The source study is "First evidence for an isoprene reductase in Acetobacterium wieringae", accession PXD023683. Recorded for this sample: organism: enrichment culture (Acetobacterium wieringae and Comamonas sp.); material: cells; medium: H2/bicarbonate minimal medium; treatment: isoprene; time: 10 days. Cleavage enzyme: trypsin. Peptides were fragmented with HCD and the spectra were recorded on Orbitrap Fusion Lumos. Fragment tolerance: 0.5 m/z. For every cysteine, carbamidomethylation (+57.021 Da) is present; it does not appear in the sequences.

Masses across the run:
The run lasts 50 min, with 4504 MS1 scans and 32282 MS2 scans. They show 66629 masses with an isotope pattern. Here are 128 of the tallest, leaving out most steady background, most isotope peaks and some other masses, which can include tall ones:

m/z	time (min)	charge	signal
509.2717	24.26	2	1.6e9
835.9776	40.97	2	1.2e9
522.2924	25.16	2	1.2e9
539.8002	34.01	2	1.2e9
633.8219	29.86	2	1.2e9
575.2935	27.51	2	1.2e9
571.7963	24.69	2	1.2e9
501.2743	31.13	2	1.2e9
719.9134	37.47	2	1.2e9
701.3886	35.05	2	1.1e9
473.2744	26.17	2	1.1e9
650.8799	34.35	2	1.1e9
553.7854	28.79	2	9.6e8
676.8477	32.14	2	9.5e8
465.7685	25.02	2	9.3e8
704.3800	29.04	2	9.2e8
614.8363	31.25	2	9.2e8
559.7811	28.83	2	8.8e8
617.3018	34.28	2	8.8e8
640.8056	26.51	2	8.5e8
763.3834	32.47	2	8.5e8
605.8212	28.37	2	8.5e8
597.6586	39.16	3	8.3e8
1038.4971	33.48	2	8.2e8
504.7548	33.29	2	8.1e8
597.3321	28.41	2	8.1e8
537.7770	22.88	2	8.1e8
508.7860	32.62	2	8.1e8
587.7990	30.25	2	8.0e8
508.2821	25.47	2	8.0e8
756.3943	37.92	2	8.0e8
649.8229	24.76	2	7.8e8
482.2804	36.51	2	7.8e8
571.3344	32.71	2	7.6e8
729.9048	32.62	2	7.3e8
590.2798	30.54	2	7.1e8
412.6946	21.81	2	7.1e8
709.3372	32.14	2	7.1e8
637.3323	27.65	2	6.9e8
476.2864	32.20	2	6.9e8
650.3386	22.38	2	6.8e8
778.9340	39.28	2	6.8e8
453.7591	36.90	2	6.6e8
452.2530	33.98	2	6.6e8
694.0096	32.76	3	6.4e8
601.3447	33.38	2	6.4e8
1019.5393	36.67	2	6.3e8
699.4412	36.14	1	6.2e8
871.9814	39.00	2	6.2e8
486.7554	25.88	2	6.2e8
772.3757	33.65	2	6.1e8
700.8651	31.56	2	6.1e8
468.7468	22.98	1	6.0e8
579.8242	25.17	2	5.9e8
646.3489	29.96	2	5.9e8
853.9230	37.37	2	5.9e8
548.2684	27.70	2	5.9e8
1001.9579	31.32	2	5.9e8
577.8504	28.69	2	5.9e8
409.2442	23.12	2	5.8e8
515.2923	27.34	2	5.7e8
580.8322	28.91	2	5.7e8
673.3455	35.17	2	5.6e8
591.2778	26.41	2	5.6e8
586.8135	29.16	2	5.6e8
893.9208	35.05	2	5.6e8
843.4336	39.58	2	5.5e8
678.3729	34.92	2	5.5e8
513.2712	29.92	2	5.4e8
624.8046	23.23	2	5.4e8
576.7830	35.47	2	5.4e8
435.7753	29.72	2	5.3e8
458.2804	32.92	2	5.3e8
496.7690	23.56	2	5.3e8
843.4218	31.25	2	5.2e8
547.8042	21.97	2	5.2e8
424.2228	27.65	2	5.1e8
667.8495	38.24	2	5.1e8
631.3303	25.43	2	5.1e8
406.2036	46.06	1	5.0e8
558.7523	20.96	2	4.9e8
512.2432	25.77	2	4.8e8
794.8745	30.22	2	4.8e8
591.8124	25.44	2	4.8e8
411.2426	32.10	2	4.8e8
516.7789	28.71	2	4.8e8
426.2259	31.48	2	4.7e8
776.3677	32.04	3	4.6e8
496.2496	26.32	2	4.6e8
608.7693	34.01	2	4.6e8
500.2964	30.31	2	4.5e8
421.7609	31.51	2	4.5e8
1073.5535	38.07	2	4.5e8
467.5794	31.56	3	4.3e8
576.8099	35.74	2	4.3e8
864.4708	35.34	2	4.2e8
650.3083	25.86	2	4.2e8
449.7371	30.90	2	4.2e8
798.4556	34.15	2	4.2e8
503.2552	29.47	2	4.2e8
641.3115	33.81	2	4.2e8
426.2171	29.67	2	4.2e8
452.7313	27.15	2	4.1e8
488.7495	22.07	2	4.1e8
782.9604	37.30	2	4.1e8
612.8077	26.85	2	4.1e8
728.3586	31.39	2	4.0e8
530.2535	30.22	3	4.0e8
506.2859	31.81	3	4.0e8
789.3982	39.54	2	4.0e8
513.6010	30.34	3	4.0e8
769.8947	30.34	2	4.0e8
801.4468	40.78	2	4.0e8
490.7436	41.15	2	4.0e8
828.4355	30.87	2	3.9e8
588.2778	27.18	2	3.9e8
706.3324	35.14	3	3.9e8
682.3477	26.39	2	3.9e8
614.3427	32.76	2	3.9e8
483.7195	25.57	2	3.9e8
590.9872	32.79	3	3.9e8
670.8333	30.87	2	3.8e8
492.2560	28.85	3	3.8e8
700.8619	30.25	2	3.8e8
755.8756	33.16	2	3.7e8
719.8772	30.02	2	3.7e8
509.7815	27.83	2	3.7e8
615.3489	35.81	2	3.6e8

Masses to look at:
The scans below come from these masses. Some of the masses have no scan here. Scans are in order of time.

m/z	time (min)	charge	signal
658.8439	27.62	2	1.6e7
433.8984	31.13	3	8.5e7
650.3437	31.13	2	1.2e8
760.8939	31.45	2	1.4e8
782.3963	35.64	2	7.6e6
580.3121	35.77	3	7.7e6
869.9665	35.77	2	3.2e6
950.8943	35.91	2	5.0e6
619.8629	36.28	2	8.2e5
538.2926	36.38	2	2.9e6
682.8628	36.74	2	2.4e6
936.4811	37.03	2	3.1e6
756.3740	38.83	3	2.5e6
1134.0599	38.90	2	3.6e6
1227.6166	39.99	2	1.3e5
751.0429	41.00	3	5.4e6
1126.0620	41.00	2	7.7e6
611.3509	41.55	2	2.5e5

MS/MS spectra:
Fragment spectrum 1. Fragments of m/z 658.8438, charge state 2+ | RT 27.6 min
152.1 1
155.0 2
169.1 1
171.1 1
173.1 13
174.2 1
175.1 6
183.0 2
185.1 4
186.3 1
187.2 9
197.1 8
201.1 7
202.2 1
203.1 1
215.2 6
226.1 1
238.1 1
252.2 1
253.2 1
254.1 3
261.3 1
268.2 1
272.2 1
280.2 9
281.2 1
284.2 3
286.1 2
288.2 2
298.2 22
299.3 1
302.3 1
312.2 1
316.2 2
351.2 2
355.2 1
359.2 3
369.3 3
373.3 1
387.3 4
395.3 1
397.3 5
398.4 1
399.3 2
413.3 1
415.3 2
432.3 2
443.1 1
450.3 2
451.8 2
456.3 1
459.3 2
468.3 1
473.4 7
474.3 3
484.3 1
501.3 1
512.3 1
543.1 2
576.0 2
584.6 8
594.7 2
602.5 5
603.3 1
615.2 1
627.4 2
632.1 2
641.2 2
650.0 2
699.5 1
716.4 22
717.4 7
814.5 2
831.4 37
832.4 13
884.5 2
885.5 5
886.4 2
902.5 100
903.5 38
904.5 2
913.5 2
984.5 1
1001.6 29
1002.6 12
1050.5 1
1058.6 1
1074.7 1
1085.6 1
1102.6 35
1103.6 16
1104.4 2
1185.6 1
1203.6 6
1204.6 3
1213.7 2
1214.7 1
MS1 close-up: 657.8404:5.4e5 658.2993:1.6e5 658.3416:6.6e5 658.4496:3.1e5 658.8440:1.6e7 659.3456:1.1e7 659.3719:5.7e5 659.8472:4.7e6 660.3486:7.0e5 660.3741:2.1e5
Fragment matches: 902.5 is y8; 903.5 is y8 isotope; 831.4 is y7; 1102.6 is y10; 1001.6 is y9; 716.4 is y6; 298.2 is b3-H2O; 1103.6 is y10 isotope; 832.4 is y7 isotope; 1002.6 is y9 isotope; 187.2 is a2; 197.1 is b2-H2O; 473.4 is y4; 717.4 is y6 isotope; 215.2 is b2; 1203.6 is y11; 175.1 is y1; 397.3 is b4-H2O; 885.5 is y8-NH3; 387.3 is a4; 1204.6 is y11 isotope; 474.3 is y4 isotope; 316.2 is b3; 814.5 is y7-NH3; 884.5 is y8-H2O; 451.8 is y8²⁺; 886.4 is y8-NH3 isotope; 398.4 is b4-H2O isotope
Top candidate: LTTVADNENALR
Posterior probability: 99%
Lower-ranked matches: nothing close

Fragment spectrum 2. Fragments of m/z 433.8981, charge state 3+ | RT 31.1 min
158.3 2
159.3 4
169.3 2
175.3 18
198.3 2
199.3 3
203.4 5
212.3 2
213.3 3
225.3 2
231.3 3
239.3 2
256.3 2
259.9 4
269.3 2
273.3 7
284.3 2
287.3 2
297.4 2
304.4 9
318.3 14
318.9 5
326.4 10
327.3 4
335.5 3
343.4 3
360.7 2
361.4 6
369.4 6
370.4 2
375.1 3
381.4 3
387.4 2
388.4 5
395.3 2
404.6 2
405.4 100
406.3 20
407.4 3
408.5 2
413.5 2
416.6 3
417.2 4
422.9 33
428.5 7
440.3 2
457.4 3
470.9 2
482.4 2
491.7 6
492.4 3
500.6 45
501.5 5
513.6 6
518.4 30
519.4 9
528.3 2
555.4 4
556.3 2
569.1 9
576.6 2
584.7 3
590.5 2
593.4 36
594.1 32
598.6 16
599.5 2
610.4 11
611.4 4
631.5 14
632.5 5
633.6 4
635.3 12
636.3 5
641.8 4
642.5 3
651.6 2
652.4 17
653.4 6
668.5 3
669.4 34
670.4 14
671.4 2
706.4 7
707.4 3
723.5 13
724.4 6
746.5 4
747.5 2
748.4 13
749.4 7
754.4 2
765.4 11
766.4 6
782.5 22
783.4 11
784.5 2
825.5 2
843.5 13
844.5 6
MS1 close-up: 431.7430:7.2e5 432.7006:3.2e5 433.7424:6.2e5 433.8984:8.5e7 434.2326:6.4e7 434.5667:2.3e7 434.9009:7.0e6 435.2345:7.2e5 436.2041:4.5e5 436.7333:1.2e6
Fragment matches: 405.4 is y3; 500.6 is y8²⁺; 593.4 is y9²⁺; 669.4 is b5; 518.4 is y4; 782.5 is b6; 406.3 is y3 isotope; 175.3 is y1; 652.4 is b5-NH3; 670.4 is b5 isotope; 631.5 is y5; 843.5 is y7; 783.4 is b6 isotope; 326.4 is b5-H2O²⁺; 304.4 is y2; 519.4 is y4 isotope; 653.4 is b5-NH3 isotope; 844.5 is y7 isotope; 632.5 is y5 isotope; 746.5 is y6; 159.3 is immonium W; 457.4 is b3; 747.5 is y6 isotope
Top candidate: NWRPDLITER
Posterior probability: 99%
Lower-ranked matches: nothing close

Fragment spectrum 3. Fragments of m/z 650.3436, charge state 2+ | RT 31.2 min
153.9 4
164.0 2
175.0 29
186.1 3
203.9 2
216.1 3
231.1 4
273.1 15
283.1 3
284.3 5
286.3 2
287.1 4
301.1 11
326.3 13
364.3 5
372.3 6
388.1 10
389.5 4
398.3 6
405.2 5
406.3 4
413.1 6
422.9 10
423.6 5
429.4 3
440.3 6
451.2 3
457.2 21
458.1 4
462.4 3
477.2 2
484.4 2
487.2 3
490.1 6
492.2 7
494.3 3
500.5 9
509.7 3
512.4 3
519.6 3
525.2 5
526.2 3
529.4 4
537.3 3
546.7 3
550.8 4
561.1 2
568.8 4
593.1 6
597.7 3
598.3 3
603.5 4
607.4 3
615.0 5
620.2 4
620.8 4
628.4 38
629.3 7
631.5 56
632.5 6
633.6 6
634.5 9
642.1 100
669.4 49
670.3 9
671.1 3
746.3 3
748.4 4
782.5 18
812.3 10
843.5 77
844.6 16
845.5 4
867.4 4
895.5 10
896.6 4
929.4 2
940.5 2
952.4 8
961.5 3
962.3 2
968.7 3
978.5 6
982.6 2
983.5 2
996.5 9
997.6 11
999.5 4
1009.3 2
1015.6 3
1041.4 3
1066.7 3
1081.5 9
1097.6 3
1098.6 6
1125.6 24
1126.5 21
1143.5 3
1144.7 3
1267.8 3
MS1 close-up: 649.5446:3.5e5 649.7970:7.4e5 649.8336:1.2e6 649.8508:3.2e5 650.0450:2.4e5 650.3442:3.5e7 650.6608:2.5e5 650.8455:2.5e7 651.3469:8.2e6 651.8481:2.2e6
The same neutral mass as scan 2, at another charge and at about the same time. Shared peaks include scan 2's b3, b5, b6, y1, y3, y5, y7 and y8²⁺.
Fragment matches: 843.5 is y7; 631.5 is y5; 669.4 is b5; 175.0 is y1; 1125.6 is b9; 457.2 is b3; 1126.5 is b9 isotope; 782.5 is b6; 844.6 is y7 isotope; 273.1 is a2; 301.1 is b2; 388.1 is y3-NH3; 895.5 is b7; 996.5 is b8; 670.3 is b5 isotope; 500.5 is y8²⁺; 978.5 is b8-H2O; 632.5 is y5 isotope; 440.3 is b3-NH3; 405.2 is y3; 458.1 is b3 isotope; 896.6 is b7 isotope; 429.4 is a3; 1097.6 is a9; 283.1 is b2-H2O; 537.3 is b4-NH3; 982.6 is y8-NH3
Top candidate: NWRPDLITER
Posterior probability: 99%
Lower-ranked matches: nothing close

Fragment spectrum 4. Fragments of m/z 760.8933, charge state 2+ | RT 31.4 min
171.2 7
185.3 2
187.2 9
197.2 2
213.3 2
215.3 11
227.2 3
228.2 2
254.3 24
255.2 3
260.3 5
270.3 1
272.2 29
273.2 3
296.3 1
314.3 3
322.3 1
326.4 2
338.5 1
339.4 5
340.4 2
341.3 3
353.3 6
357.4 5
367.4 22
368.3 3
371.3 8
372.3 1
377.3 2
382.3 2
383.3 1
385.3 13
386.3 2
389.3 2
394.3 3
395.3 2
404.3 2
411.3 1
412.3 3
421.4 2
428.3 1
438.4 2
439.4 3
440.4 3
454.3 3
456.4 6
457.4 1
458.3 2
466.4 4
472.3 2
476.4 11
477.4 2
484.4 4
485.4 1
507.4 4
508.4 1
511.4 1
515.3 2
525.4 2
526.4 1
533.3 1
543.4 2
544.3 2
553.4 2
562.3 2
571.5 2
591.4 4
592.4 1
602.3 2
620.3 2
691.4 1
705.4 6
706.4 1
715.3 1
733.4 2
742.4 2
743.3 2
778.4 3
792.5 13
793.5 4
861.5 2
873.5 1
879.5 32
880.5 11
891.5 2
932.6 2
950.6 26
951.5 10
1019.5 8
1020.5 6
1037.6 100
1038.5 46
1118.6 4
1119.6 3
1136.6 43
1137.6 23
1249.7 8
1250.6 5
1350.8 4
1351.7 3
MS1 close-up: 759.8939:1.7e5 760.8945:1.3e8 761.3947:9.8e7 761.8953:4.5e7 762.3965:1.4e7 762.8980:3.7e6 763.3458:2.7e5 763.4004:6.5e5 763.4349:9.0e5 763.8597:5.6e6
Fragment matches: 1037.6 is y10; 1038.5 is y10 isotope; 1136.6 is y11; 879.5 is y8; 272.2 is b3; 950.6 is y9; 254.3 is b3-H2O; 1137.6 is y11 isotope; 367.4 is b4-H2O; 385.3 is b4; 792.5 is y7; 476.4 is y4; 880.5 is y8 isotope; 951.5 is y9 isotope; 371.3 is y3-H2O; 1249.7 is y12; 1019.5 is y10-H2O; 171.2 is b2; 705.4 is y6; 456.4 is a5; 357.4 is a4; 1250.6 is y12 isotope; 260.3 is y2; 1350.8 is y13; 793.5 is y7 isotope; 484.4 is b5; 591.4 is y5; 1118.6 is y11-H2O; 466.4 is b5-H2O; 1351.7 is y13 isotope; 386.3 is b4 isotope; 389.3 is y3; 477.4 is y4 isotope; 861.5 is y8-H2O; 458.3 is y4-H2O; 592.4 is y5 isotope; 706.4 is y6 isotope; 485.4 is b5 isotope
Top candidate: GITLVSASSNDSELK
Posterior probability: 99%
Lower-ranked matches: nothing close

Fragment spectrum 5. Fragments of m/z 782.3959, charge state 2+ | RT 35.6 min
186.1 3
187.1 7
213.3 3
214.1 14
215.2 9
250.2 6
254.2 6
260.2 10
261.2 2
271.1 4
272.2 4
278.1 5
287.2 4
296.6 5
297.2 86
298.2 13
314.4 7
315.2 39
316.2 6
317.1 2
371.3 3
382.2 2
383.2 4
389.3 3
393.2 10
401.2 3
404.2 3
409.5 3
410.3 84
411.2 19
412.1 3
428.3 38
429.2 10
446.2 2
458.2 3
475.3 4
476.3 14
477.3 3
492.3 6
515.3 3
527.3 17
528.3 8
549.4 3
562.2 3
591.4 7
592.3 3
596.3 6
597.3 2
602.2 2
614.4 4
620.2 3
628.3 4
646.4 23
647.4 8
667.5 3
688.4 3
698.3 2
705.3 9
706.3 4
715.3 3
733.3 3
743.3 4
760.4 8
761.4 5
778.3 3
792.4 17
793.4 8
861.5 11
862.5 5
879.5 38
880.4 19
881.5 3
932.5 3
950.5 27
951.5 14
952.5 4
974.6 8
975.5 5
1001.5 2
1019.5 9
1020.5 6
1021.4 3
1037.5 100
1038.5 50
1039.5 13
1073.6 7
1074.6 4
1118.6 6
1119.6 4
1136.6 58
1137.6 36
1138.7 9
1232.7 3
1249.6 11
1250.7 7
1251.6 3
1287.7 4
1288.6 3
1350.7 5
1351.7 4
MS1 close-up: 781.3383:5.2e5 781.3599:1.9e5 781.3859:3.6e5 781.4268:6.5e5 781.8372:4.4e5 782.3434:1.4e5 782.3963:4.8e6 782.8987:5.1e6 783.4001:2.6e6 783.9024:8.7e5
Compared with scan 4, the neutral mass is about 43.01 Da heavier. The peaks in common include that scan's y6, y7, y8, y9, y10, y11, y12 and y13. Moved by the same mass: that scan's b2 to 214.1, b3 to 315.2, b4 to 428.3, b5 to 527.3.
Fragment matches: 1037.5 is y10; 297.2 is b3-H2O; 410.3 is b4-H2O; 1136.6 is y11; 1038.5 is y10 isotope; 315.2 is b3; 879.5 is y8; 428.3 is b4; 1137.6 is y11 isotope; 950.5 is y9; 411.2 is b4-H2O isotope; 880.4 is y8 isotope; 792.4 is y7; 527.3 is b5; 214.1 is b2; 476.3 is y4; 951.5 is y9 isotope; 861.5 is y8-H2O; 1249.6 is y12; 429.2 is b4 isotope; 260.2 is y2; 705.3 is y6; 1019.5 is y10-H2O; 528.3 is b5 isotope; 793.4 is y7 isotope; 1250.7 is y12 isotope; 591.4 is y5; 596.3 is b6-H2O; 1118.6 is y11-H2O; 1350.7 is y13; 706.3 is y6 isotope; 1351.7 is y13 isotope; 614.4 is b6; 287.2 is a3; 592.3 is y5 isotope; 389.3 is y3; 371.3 is y3-H2O; 477.3 is y4 isotope; 932.5 is y9-H2O; 1232.7 is y12-NH3; 688.4 is y6-NH3; 186.1 is a2; 597.3 is b6-H2O isotope
Top candidate: [+43.0058]-GITLVSASSNDSELK
Posterior probability: 85%
Lower-ranked matches: something else 15%

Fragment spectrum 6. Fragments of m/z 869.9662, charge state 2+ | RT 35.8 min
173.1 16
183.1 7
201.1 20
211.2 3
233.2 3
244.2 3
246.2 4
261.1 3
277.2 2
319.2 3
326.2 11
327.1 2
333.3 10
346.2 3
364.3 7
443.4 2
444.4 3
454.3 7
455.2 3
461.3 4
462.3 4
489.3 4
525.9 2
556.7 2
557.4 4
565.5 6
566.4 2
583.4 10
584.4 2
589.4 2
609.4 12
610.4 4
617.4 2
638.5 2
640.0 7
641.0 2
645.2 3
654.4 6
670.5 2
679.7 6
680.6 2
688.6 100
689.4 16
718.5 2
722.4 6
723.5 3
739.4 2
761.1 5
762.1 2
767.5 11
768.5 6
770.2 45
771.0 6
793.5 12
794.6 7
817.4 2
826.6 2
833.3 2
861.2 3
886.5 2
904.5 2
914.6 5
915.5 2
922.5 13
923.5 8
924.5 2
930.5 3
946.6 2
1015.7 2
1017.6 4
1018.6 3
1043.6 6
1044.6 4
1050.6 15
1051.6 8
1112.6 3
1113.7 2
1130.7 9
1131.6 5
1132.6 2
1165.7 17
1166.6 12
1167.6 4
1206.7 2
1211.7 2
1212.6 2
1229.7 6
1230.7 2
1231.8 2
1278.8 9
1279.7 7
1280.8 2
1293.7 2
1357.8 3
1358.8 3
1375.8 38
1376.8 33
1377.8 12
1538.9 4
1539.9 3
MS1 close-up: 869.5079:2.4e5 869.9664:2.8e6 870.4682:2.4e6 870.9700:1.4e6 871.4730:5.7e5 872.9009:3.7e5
Fragment matches: 688.6 is y12²⁺; 770.2 is y13²⁺; 1375.8 is y12; 1376.8 is y12 isotope; 201.1 is b2; 1165.7 is y10; 173.1 is a2; 689.4 is b6; 1050.6 is y9; 922.5 is y8; 793.5 is y7; 609.4 is y5; 1166.6 is y10 isotope; 333.3 is y3; 583.4 is y10²⁺; 1130.7 is b10; 1278.8 is y11; 923.5 is y8 isotope; 1051.6 is y9 isotope; 183.1 is b2-H2O; 1279.7 is y11 isotope; 364.3 is b3; 794.6 is y7 isotope; 722.4 is y6; 1131.6 is b10 isotope; 461.3 is b4; 1017.6 is b9; 610.4 is y5 isotope; 1538.9 is y13; 246.2 is y2; 1112.6 is b10-H2O; 1018.6 is b9 isotope; 1539.9 is y13 isotope; 346.2 is b3-H2O; 1357.8 is y12-H2O; 723.5 is y6 isotope; 946.6 is b8; 525.9 is y9²⁺; 904.5 is y8-H2O; 817.4 is b7
Top candidate: SLYPLDKEAIFESVK
Posterior probability: 99%
Lower-ranked matches: nothing close

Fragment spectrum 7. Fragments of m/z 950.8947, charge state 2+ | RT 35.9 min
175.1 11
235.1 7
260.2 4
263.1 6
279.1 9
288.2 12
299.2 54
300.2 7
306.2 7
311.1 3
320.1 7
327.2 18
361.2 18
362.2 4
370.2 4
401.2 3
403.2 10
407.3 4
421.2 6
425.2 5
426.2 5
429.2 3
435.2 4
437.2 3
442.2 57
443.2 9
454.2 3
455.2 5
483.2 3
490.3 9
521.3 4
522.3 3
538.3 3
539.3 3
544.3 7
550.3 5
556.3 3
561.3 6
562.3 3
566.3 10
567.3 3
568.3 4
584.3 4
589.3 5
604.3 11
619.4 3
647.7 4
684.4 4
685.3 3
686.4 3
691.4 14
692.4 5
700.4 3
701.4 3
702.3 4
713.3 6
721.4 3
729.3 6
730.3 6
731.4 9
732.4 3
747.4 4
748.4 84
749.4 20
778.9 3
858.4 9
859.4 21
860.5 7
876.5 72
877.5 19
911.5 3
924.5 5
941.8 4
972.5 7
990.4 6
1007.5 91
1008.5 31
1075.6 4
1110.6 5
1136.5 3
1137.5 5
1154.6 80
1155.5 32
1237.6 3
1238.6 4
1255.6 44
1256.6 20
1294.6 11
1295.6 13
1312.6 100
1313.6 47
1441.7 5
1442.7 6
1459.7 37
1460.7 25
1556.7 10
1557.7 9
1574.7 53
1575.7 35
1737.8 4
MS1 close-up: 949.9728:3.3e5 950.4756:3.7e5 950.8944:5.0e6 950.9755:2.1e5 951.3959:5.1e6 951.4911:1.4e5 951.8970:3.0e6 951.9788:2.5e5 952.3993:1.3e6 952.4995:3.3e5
Fragment matches: 1312.6 is y12; 1007.5 is y9; 748.4 is y7; 1154.6 is y10; 876.5 is y8; 442.2 is b3; 299.2 is a2; 1574.7 is y14; 1313.6 is y12 isotope; 1255.6 is y11; 1459.7 is y13; 1575.7 is y14 isotope; 1155.5 is y10 isotope; 1008.5 is y9 isotope; 1460.7 is y13 isotope; 859.4 is y8-NH3; 1256.6 is y11 isotope; 749.4 is y7 isotope; 877.5 is y8 isotope; 361.2 is y3; 327.2 is b2; 691.4 is y6; 1295.6 is y12-NH3; 1294.6 is y12-H2O; 604.3 is y5; 175.1 is y1; 1556.7 is y14-H2O; 858.4 is y8-H2O; 490.3 is y4; 731.4 is y7-NH3; 443.2 is b3 isotope; 860.5 is y8-NH3 isotope; 990.4 is y9-NH3; 561.3 is a4; 729.3 is b6-H2O; 1442.7 is y13-NH3; 1137.5 is y10-NH3; 1441.7 is y13-H2O; 589.3 is b4; 425.2 is b3-NH3; 692.4 is y6 isotope; 747.4 is b6; 1737.8 is y15; 1238.6 is y11-NH3; 362.2 is y3 isotope; 1237.6 is y11-H2O; 732.4 is y7-NH3 isotope
Top candidate: YYDFGTFMQGSNEGER
Posterior probability: 99%
Lower-ranked matches: nothing close

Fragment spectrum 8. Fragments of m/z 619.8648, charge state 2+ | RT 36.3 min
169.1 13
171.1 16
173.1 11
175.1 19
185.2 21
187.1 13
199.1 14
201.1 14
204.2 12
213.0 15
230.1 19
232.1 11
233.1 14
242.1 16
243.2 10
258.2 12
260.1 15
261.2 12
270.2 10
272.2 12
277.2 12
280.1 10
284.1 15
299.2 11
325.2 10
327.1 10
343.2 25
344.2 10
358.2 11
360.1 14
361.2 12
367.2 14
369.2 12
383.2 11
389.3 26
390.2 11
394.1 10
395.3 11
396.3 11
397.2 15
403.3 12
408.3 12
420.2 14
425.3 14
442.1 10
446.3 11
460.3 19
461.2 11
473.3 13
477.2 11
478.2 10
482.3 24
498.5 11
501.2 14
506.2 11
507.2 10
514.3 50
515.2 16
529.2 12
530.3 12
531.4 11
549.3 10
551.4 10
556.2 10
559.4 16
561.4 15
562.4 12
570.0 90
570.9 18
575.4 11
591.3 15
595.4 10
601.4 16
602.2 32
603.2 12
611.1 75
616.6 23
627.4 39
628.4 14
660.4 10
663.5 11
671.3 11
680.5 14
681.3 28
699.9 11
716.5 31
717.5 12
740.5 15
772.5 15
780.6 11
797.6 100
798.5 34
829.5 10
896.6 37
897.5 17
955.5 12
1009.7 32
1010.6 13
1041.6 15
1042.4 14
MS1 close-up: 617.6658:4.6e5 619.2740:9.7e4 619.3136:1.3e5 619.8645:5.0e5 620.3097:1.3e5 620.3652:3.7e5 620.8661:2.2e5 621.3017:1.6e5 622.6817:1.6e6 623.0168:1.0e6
Fragment matches: 797.6 is y8; 611.1 is prec-H2O²⁺; 514.3 is y5; 627.4 is y6; 896.6 is y9; 798.5 is y8 isotope; 1009.7 is y10; 343.2 is b3; 482.3 is b5-NH3; 230.1 is b2; 175.1 is y1; 897.5 is y9 isotope; 515.2 is y5 isotope; 213.0 is b2-NH3; 740.5 is y7; 425.3 is b4-NH3; 628.4 is y6 isotope; 1010.6 is y10 isotope; 272.2 is y2; 383.2 is y3-NH3; 325.2 is b3-H2O; 595.4 is b6-NH3
Top candidate: QTLVGLLGGQPR
Posterior probability: 99%
Lower-ranked matches: nothing close

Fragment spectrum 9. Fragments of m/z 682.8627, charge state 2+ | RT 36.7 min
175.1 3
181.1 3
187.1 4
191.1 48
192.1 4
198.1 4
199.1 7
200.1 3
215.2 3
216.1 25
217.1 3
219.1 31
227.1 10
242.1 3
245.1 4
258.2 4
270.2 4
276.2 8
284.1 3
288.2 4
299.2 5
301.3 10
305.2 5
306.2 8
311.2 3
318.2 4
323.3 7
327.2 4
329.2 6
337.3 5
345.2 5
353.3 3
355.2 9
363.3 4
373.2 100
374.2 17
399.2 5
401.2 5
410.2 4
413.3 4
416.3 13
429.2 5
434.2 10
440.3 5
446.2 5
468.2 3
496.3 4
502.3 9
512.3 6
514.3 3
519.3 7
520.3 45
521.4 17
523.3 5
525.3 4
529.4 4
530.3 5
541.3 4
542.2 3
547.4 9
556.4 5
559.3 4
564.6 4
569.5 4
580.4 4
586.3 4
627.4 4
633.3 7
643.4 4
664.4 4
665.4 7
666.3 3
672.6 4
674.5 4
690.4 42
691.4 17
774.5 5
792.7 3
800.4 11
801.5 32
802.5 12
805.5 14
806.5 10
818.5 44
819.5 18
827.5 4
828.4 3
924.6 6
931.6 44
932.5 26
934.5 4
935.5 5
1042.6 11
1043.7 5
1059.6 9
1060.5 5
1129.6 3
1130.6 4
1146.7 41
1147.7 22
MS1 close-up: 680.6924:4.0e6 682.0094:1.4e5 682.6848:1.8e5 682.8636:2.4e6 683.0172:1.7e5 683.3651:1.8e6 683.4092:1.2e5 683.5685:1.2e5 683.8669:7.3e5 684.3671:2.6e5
Fragment matches: 373.2 is y3; 191.1 is a2; 520.3 is y4; 818.5 is y7; 931.6 is y8; 690.4 is y6; 1146.7 is y10; 801.5 is y7-NH3; 219.1 is b2; 932.5 is y8 isotope; 1147.7 is y10 isotope; 819.5 is y7 isotope; 691.4 is y6 isotope; 374.2 is y3 isotope; 521.4 is y4 isotope; 416.3 is b4-H2O; 802.5 is y7-NH3 isotope; 800.4 is y7-H2O; 1042.6 is y9-NH3; 434.2 is b4; 502.3 is y4-H2O; 547.4 is b5; 1059.6 is y9; 355.2 is y3-H2O; 306.2 is b3; 276.2 is y2; 633.3 is y5; 519.3 is a5; 1060.5 is y9 isotope; 1043.7 is y9-NH3 isotope; 258.2 is y2-H2O; 529.4 is b5-H2O; 288.2 is b3-H2O; 827.5 is b8-H2O; 1129.6 is y10-NH3
Top candidate: AFSQIQGLFPEK
Posterior probability: 99%
Lower-ranked matches: nothing close

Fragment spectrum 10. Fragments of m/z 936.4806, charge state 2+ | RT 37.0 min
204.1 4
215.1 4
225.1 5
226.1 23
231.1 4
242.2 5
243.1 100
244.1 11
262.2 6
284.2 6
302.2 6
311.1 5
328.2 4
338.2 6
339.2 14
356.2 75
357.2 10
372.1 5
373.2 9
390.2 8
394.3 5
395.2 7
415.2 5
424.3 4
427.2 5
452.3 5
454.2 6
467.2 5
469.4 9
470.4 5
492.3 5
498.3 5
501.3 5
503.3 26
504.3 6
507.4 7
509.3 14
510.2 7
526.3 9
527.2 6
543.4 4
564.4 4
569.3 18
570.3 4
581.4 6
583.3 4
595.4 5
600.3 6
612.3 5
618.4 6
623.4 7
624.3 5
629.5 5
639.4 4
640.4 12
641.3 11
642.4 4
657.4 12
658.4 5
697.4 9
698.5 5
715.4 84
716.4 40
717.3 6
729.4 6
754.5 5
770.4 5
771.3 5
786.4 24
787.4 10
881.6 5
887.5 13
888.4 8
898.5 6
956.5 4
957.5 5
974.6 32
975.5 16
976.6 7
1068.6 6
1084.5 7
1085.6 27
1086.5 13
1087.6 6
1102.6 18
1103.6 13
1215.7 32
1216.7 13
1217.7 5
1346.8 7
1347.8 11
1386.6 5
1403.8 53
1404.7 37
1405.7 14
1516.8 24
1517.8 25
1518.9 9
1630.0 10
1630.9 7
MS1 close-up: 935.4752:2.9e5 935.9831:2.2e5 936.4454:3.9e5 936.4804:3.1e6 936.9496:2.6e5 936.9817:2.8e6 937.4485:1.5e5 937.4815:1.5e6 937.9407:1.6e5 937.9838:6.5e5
Fragment matches: 243.1 is b2; 715.4 is y6; 356.2 is b3; 1403.8 is y13; 716.4 is y6 isotope; 1404.7 is y13 isotope; 974.6 is y9; 1215.7 is y11; 1085.6 is y10-NH3; 503.3 is y4; 1517.8 is y14 isotope; 1516.8 is y14; 786.4 is y7; 226.1 is b2-NH3; 1102.6 is y10; 975.5 is y9 isotope; 509.3 is b5-NH3; 339.2 is b3-NH3; 1216.7 is y11 isotope; 1103.6 is y10 isotope; 887.5 is y8; 657.4 is b6; 640.4 is b6-NH3; 357.2 is b3 isotope; 1630.0 is y15; 787.4 is y7 isotope; 526.3 is b5; 469.4 is b4; 373.2 is y3-NH3; 697.4 is y6-H2O; 390.2 is y3; 888.4 is y8 isotope; 1346.8 is y12; 1084.5 is y10-H2O; 1630.9 is y15 isotope; 262.2 is y2; 504.3 is y4 isotope; 600.3 is y5-H2O; 618.4 is y5; 1068.6 is b10-H2O; 338.2 is b3-H2O; 898.5 is b8; 498.3 is a5; 957.5 is y9-NH3; 770.4 is b7; 698.5 is y6-H2O isotope; 629.5 is a6; 881.6 is b8-NH3; 1386.6 is y13-NH3; 372.1 is y3-H2O; 452.3 is b4-NH3; 225.1 is b2-H2O; 658.4 is b6 isotope; 328.2 is a3; 215.1 is a2; 956.5 is y9-H2O; 639.4 is b6-H2O
Top candidate: NQILGMIQSTAPDLQDK
Posterior probability: 99%
Lower-ranked matches: nothing close

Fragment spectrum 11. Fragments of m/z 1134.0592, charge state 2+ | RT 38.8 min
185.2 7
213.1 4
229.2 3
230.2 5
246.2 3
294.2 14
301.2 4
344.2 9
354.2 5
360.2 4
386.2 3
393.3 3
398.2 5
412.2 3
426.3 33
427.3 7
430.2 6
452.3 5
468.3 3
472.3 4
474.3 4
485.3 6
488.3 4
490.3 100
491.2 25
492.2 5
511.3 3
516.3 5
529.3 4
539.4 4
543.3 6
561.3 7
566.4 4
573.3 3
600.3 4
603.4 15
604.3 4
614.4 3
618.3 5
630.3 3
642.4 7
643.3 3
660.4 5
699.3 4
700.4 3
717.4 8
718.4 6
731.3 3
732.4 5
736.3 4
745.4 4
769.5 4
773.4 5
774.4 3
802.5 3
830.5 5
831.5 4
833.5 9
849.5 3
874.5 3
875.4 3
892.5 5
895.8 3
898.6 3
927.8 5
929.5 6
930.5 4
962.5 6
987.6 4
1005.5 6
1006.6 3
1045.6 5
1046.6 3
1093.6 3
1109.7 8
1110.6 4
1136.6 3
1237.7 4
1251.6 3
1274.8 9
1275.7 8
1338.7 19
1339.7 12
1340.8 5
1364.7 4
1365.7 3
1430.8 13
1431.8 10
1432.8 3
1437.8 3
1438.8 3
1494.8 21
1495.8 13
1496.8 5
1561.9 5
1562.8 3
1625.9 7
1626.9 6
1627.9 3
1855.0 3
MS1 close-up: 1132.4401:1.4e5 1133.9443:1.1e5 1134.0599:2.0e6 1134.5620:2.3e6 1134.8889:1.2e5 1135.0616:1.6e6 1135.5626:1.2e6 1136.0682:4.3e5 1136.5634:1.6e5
Fragment matches: 490.3 is y4; 491.2 is y4 isotope; 1494.8 is y13; 1338.7 is y11; 603.4 is y5; 294.2 is y2; 1495.8 is y13 isotope; 1339.7 is y11 isotope; 833.5 is y7; 1109.7 is y9; 1625.9 is y14; 642.4 is b7; 185.2 is a2; 962.5 is y8; 1626.9 is y14 isotope; 929.5 is b10; 773.4 is b8; 830.5 is b9; 732.4 is y6; 1237.7 is y10; 604.3 is y5 isotope; 745.4 is a8; 1110.6 is y9 isotope; 213.1 is b2; 472.3 is y4-H2O; 930.5 is b10 isotope; 1437.8 is y12; 1438.8 is y12 isotope; 614.4 is a7; 774.4 is b8 isotope; 643.3 is b7 isotope; 511.3 is b6; 393.3 is y3; 386.2 is a5; 802.5 is a9
Top candidate: VISGGPMMGVTQFETEIPVM[+15.9949]K
Posterior probability: 99%
Lower-ranked matches: nothing close

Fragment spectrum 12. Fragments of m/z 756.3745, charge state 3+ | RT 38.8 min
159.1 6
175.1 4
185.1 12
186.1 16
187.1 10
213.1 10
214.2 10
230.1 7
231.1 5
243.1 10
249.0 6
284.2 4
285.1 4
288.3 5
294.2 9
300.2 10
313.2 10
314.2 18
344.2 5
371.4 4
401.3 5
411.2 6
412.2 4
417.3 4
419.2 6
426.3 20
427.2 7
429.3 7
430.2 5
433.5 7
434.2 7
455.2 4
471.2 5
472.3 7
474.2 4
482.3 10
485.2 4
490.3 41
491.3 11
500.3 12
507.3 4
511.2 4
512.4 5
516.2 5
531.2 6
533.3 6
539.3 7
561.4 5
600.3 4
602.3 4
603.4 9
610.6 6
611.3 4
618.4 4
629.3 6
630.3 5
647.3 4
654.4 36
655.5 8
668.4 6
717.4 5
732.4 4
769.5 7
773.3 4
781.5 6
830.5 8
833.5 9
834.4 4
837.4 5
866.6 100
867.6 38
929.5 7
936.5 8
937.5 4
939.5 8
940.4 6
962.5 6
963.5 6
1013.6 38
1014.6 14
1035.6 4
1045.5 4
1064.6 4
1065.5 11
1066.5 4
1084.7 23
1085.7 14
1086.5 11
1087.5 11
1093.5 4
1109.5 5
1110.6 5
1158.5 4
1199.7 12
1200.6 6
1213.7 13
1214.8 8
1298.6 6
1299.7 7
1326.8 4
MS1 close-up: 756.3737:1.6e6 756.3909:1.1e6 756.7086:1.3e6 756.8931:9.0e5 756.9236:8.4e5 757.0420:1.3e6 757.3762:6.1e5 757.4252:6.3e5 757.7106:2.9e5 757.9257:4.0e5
Same neutral mass as scan 11, in a different charge state and at about the same time. Recurring here: that scan's b10, y2, y4, y5, y6, y7, y8 and y9.
Fragment matches: 490.3 is y4; 1084.7 is y20²⁺; 185.1 is a2; 491.3 is y4 isotope; 300.2 is b3; 213.1 is b2; 833.5 is y7; 603.4 is y5; 294.2 is y2; 830.5 is b9; 929.5 is b10; 962.5 is y8; 1109.5 is y9; 732.4 is y6; 773.3 is b8; 511.2 is b6; 834.4 is y7 isotope; 1158.5 is b12
Top candidate: VISGGPMMGVTQFETEIPVM[+15.9949]K
Posterior probability: 90%
Lower-ranked matches: nothing close

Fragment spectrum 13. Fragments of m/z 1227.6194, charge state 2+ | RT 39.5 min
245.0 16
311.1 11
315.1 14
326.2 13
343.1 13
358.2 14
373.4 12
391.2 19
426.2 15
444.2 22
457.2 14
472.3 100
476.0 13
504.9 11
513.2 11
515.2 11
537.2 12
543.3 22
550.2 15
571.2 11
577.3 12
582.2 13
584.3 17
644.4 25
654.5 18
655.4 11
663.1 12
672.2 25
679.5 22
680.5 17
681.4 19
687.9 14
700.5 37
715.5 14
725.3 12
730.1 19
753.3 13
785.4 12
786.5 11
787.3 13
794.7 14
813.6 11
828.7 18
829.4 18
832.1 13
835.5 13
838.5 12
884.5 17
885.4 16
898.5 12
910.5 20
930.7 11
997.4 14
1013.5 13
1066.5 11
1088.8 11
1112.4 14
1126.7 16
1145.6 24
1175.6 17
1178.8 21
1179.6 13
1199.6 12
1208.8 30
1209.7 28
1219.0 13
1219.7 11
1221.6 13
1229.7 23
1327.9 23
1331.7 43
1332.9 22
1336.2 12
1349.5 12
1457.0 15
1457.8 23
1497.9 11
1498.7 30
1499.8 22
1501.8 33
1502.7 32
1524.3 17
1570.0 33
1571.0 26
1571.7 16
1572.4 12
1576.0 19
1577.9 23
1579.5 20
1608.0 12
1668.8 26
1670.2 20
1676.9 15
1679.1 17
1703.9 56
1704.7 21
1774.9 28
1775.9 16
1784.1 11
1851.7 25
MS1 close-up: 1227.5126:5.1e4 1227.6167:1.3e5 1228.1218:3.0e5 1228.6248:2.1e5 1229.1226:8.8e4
Fragment matches: 1703.9 is y17; 1331.7 is y13; 1501.8 is y15; 1502.7 is y15 isotope; 1774.9 is y18; 1145.6 is y11; 1332.9 is y13 isotope; 1704.7 is y17 isotope; 829.4 is y7; 1775.9 is y18 isotope; 550.2 is b5-NH3; 838.5 is b8; 930.7 is y8
Top candidate: AFFSNIASN[+0.9840]GIGEGASTITQQLAR
Posterior probability: 80%
Lower-ranked matches: something else 20%

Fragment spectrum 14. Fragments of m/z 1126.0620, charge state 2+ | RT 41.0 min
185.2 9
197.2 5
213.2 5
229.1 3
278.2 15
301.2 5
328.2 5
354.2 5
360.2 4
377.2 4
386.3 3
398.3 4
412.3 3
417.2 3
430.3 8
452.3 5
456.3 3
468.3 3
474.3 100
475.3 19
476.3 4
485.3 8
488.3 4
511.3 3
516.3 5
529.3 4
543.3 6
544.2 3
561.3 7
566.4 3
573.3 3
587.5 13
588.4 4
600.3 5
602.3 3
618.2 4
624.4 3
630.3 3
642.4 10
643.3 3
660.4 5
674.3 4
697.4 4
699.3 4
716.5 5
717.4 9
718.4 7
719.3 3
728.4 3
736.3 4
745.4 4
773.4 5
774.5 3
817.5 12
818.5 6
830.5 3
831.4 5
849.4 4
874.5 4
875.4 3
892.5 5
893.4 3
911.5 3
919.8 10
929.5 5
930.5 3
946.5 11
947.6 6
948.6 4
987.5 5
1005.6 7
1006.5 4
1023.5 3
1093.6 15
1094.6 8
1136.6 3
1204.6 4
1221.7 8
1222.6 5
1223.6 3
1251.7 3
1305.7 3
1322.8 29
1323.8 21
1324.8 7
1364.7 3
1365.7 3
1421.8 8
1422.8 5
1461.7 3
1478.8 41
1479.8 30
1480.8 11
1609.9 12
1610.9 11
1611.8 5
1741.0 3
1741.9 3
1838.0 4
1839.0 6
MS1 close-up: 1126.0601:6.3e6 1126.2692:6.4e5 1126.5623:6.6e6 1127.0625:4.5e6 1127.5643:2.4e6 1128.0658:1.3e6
Against scan 12, this peptide measures about 15.99 Da lighter. The peaks in common include scan 12's b2, b6, b8 and b9. Shifted by that mass: scan 12's y2 to 278.2, y4 to 474.3, y5 to 587.5, y6 to 716.5, y7 to 817.5.
Fragment matches: 474.3 is y4; 1478.8 is y13; 1479.8 is y13 isotope; 1322.8 is y11; 1323.8 is y11 isotope; 475.3 is y4 isotope; 1093.6 is y9; 278.2 is y2; 587.5 is y5; 1609.9 is y14; 817.5 is y7; 1610.9 is y14 isotope; 946.5 is y8; 919.8 is y16²⁺; 642.4 is b7; 185.2 is a2; 1221.7 is y10; 1421.8 is y12; 1094.6 is y9 isotope; 947.6 is y8 isotope; 818.5 is y7 isotope; 1839.0 is y16 isotope; 213.2 is b2; 1222.6 is y10 isotope; 773.4 is b8; 1422.8 is y12 isotope; 716.5 is y6; 1838.0 is y16; 360.2 is y3-NH3; 377.2 is y3; 745.4 is a8; 588.4 is y5 isotope; 1204.6 is y10-NH3; 830.5 is b9; 511.3 is b6; 624.4 is b7-H2O; 456.3 is y4-H2O; 1461.7 is y13-NH3; 386.3 is a5; 643.3 is b7 isotope; 1741.9 is y15 isotope; 911.5 is b10-H2O; 1741.0 is y15
Top candidate: VISGGPMMGVTQFETEIPVMK
Posterior probability: 99%
Lower-ranked matches: nothing close

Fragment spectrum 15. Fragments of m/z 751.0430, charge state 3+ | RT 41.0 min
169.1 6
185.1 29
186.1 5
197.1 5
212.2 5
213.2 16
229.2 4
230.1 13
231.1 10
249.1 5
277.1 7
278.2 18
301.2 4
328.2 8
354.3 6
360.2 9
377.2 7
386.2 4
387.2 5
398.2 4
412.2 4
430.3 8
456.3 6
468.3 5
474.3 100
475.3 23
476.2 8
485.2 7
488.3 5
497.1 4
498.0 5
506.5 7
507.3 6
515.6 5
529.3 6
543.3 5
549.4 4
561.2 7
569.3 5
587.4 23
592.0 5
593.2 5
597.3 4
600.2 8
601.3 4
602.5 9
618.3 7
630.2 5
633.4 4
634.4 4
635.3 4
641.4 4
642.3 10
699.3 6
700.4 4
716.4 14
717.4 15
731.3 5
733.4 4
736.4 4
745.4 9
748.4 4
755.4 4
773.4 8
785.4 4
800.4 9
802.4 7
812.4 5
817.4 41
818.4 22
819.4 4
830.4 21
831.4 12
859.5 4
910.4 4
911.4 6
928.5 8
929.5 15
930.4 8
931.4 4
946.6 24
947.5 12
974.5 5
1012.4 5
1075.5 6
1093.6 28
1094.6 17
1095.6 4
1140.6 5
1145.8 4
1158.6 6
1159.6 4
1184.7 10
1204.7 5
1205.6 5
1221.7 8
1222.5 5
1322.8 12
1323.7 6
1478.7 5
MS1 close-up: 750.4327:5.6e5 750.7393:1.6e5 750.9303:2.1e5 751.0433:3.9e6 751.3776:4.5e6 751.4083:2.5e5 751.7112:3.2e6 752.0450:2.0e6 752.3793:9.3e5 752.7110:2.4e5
Same neutral mass as scan 14, in a different charge state and at about the same time. Shared peaks include that scan's y5, y6, y7, y8, y9, y10, y11 and y13.
Fragment matches: 474.3 is y4; 817.4 is y7; 185.1 is a2; 1093.6 is y9; 946.6 is y8; 587.4 is y5; 475.3 is y4 isotope; 818.4 is y7 isotope; 830.4 is b9; 278.2 is y2; 1094.6 is y9 isotope; 213.2 is b2; 929.5 is b10 or y8-NH3; 716.4 is y6; 831.4 is b9 isotope; 1322.8 is y11; 947.5 is y8 isotope; 642.3 is b7; 800.4 is y7-NH3; 602.5 is y10-H2O²⁺; 360.2 is y3-NH3; 773.4 is b8; 1221.7 is y10; 928.5 is y8-H2O; 377.2 is y3; 1158.6 is b12; 1323.7 is y11 isotope; 1222.5 is y10 isotope; 812.4 is b9-H2O; 1478.7 is y13; 1140.6 is b12-H2O; 755.4 is b8-H2O; 1159.6 is b12 isotope
Top candidate: VISGGPMMGVTQFETEIPVMK
Posterior probability: 99%
Lower-ranked matches: nothing close

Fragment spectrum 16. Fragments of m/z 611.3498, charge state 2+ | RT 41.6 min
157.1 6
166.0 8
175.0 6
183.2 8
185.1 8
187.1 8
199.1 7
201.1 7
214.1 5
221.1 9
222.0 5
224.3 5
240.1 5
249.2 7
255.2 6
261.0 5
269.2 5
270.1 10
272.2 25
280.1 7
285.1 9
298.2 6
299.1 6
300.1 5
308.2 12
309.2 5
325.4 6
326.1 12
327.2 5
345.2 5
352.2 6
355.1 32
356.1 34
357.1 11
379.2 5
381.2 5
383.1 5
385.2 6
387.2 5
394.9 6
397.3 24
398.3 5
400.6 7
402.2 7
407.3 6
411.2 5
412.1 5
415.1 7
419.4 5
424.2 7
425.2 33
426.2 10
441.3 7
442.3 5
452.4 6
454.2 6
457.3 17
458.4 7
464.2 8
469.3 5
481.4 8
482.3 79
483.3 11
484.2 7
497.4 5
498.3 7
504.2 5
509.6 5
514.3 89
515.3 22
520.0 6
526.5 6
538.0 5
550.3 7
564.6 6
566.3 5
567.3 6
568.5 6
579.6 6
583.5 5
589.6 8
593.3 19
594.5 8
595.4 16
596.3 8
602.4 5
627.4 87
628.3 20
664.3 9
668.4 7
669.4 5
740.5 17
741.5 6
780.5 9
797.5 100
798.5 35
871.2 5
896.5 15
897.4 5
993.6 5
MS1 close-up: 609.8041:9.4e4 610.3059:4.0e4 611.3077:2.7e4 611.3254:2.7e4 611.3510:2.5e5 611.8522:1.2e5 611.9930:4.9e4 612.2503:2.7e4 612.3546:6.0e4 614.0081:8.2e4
Relative to scan 8, the neutral mass is about 17.03 Da lighter. Recurring here: that scan's y2, y5, y6, y7, y8 and y9. Shifted by that mass: that scan's b3 to 326.1.
Fragment matches: 797.5 is y8; 514.3 is y5; 627.4 is y6; 482.3 is b5; 798.5 is y8 isotope; 425.2 is b4; 272.2 is y2; 397.3 is a4; 515.3 is y5 isotope; 628.3 is y6 isotope; 457.3 is y4; 740.5 is y7; 595.4 is b6; 896.5 is y9; 326.1 is b3; 308.2 is b3-H2O; 483.3 is b5 isotope; 426.2 is b4 isotope; 780.5 is y8-NH3; 464.2 is b5-H2O; 185.1 is a2; 596.3 is b6 isotope; 458.4 is y4 isotope; 157.1 is y1-H2O; 741.5 is y7 isotope; 298.2 is a3; 407.3 is b4-H2O; 255.2 is y2-NH3; 897.4 is y9 isotope
Top candidate: [-17.0265]-QTLVGLLGGQPR
Posterior probability: 99%
Lower-ranked matches: nothing close

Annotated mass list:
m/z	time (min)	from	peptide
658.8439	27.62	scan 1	LTTVADNENALR
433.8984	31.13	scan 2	NWRPDLITER
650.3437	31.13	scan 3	NWRPDLITER
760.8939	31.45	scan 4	GITLVSASSNDSELK
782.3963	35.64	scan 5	[+43.0058]-GITLVSASSNDSELK
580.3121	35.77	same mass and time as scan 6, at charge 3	SLYPLDKEAIFESVK
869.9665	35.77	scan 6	SLYPLDKEAIFESVK
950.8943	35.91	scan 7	YYDFGTFMQGSNEGER
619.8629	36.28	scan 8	QTLVGLLGGQPR
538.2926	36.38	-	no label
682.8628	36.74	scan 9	AFSQIQGLFPEK
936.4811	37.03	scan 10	NQILGMIQSTAPDLQDK
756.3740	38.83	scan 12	VISGGPMMGVTQFETEIPVM[+15.9949]K
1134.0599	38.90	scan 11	VISGGPMMGVTQFETEIPVM[+15.9949]K
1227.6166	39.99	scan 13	AFFSNIASN[+0.9840]GIGEGASTITQQLAR (uncertain)
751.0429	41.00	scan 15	VISGGPMMGVTQFETEIPVMK
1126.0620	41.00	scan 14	VISGGPMMGVTQFETEIPVMK
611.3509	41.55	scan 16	[-17.0265]-QTLVGLLGGQPR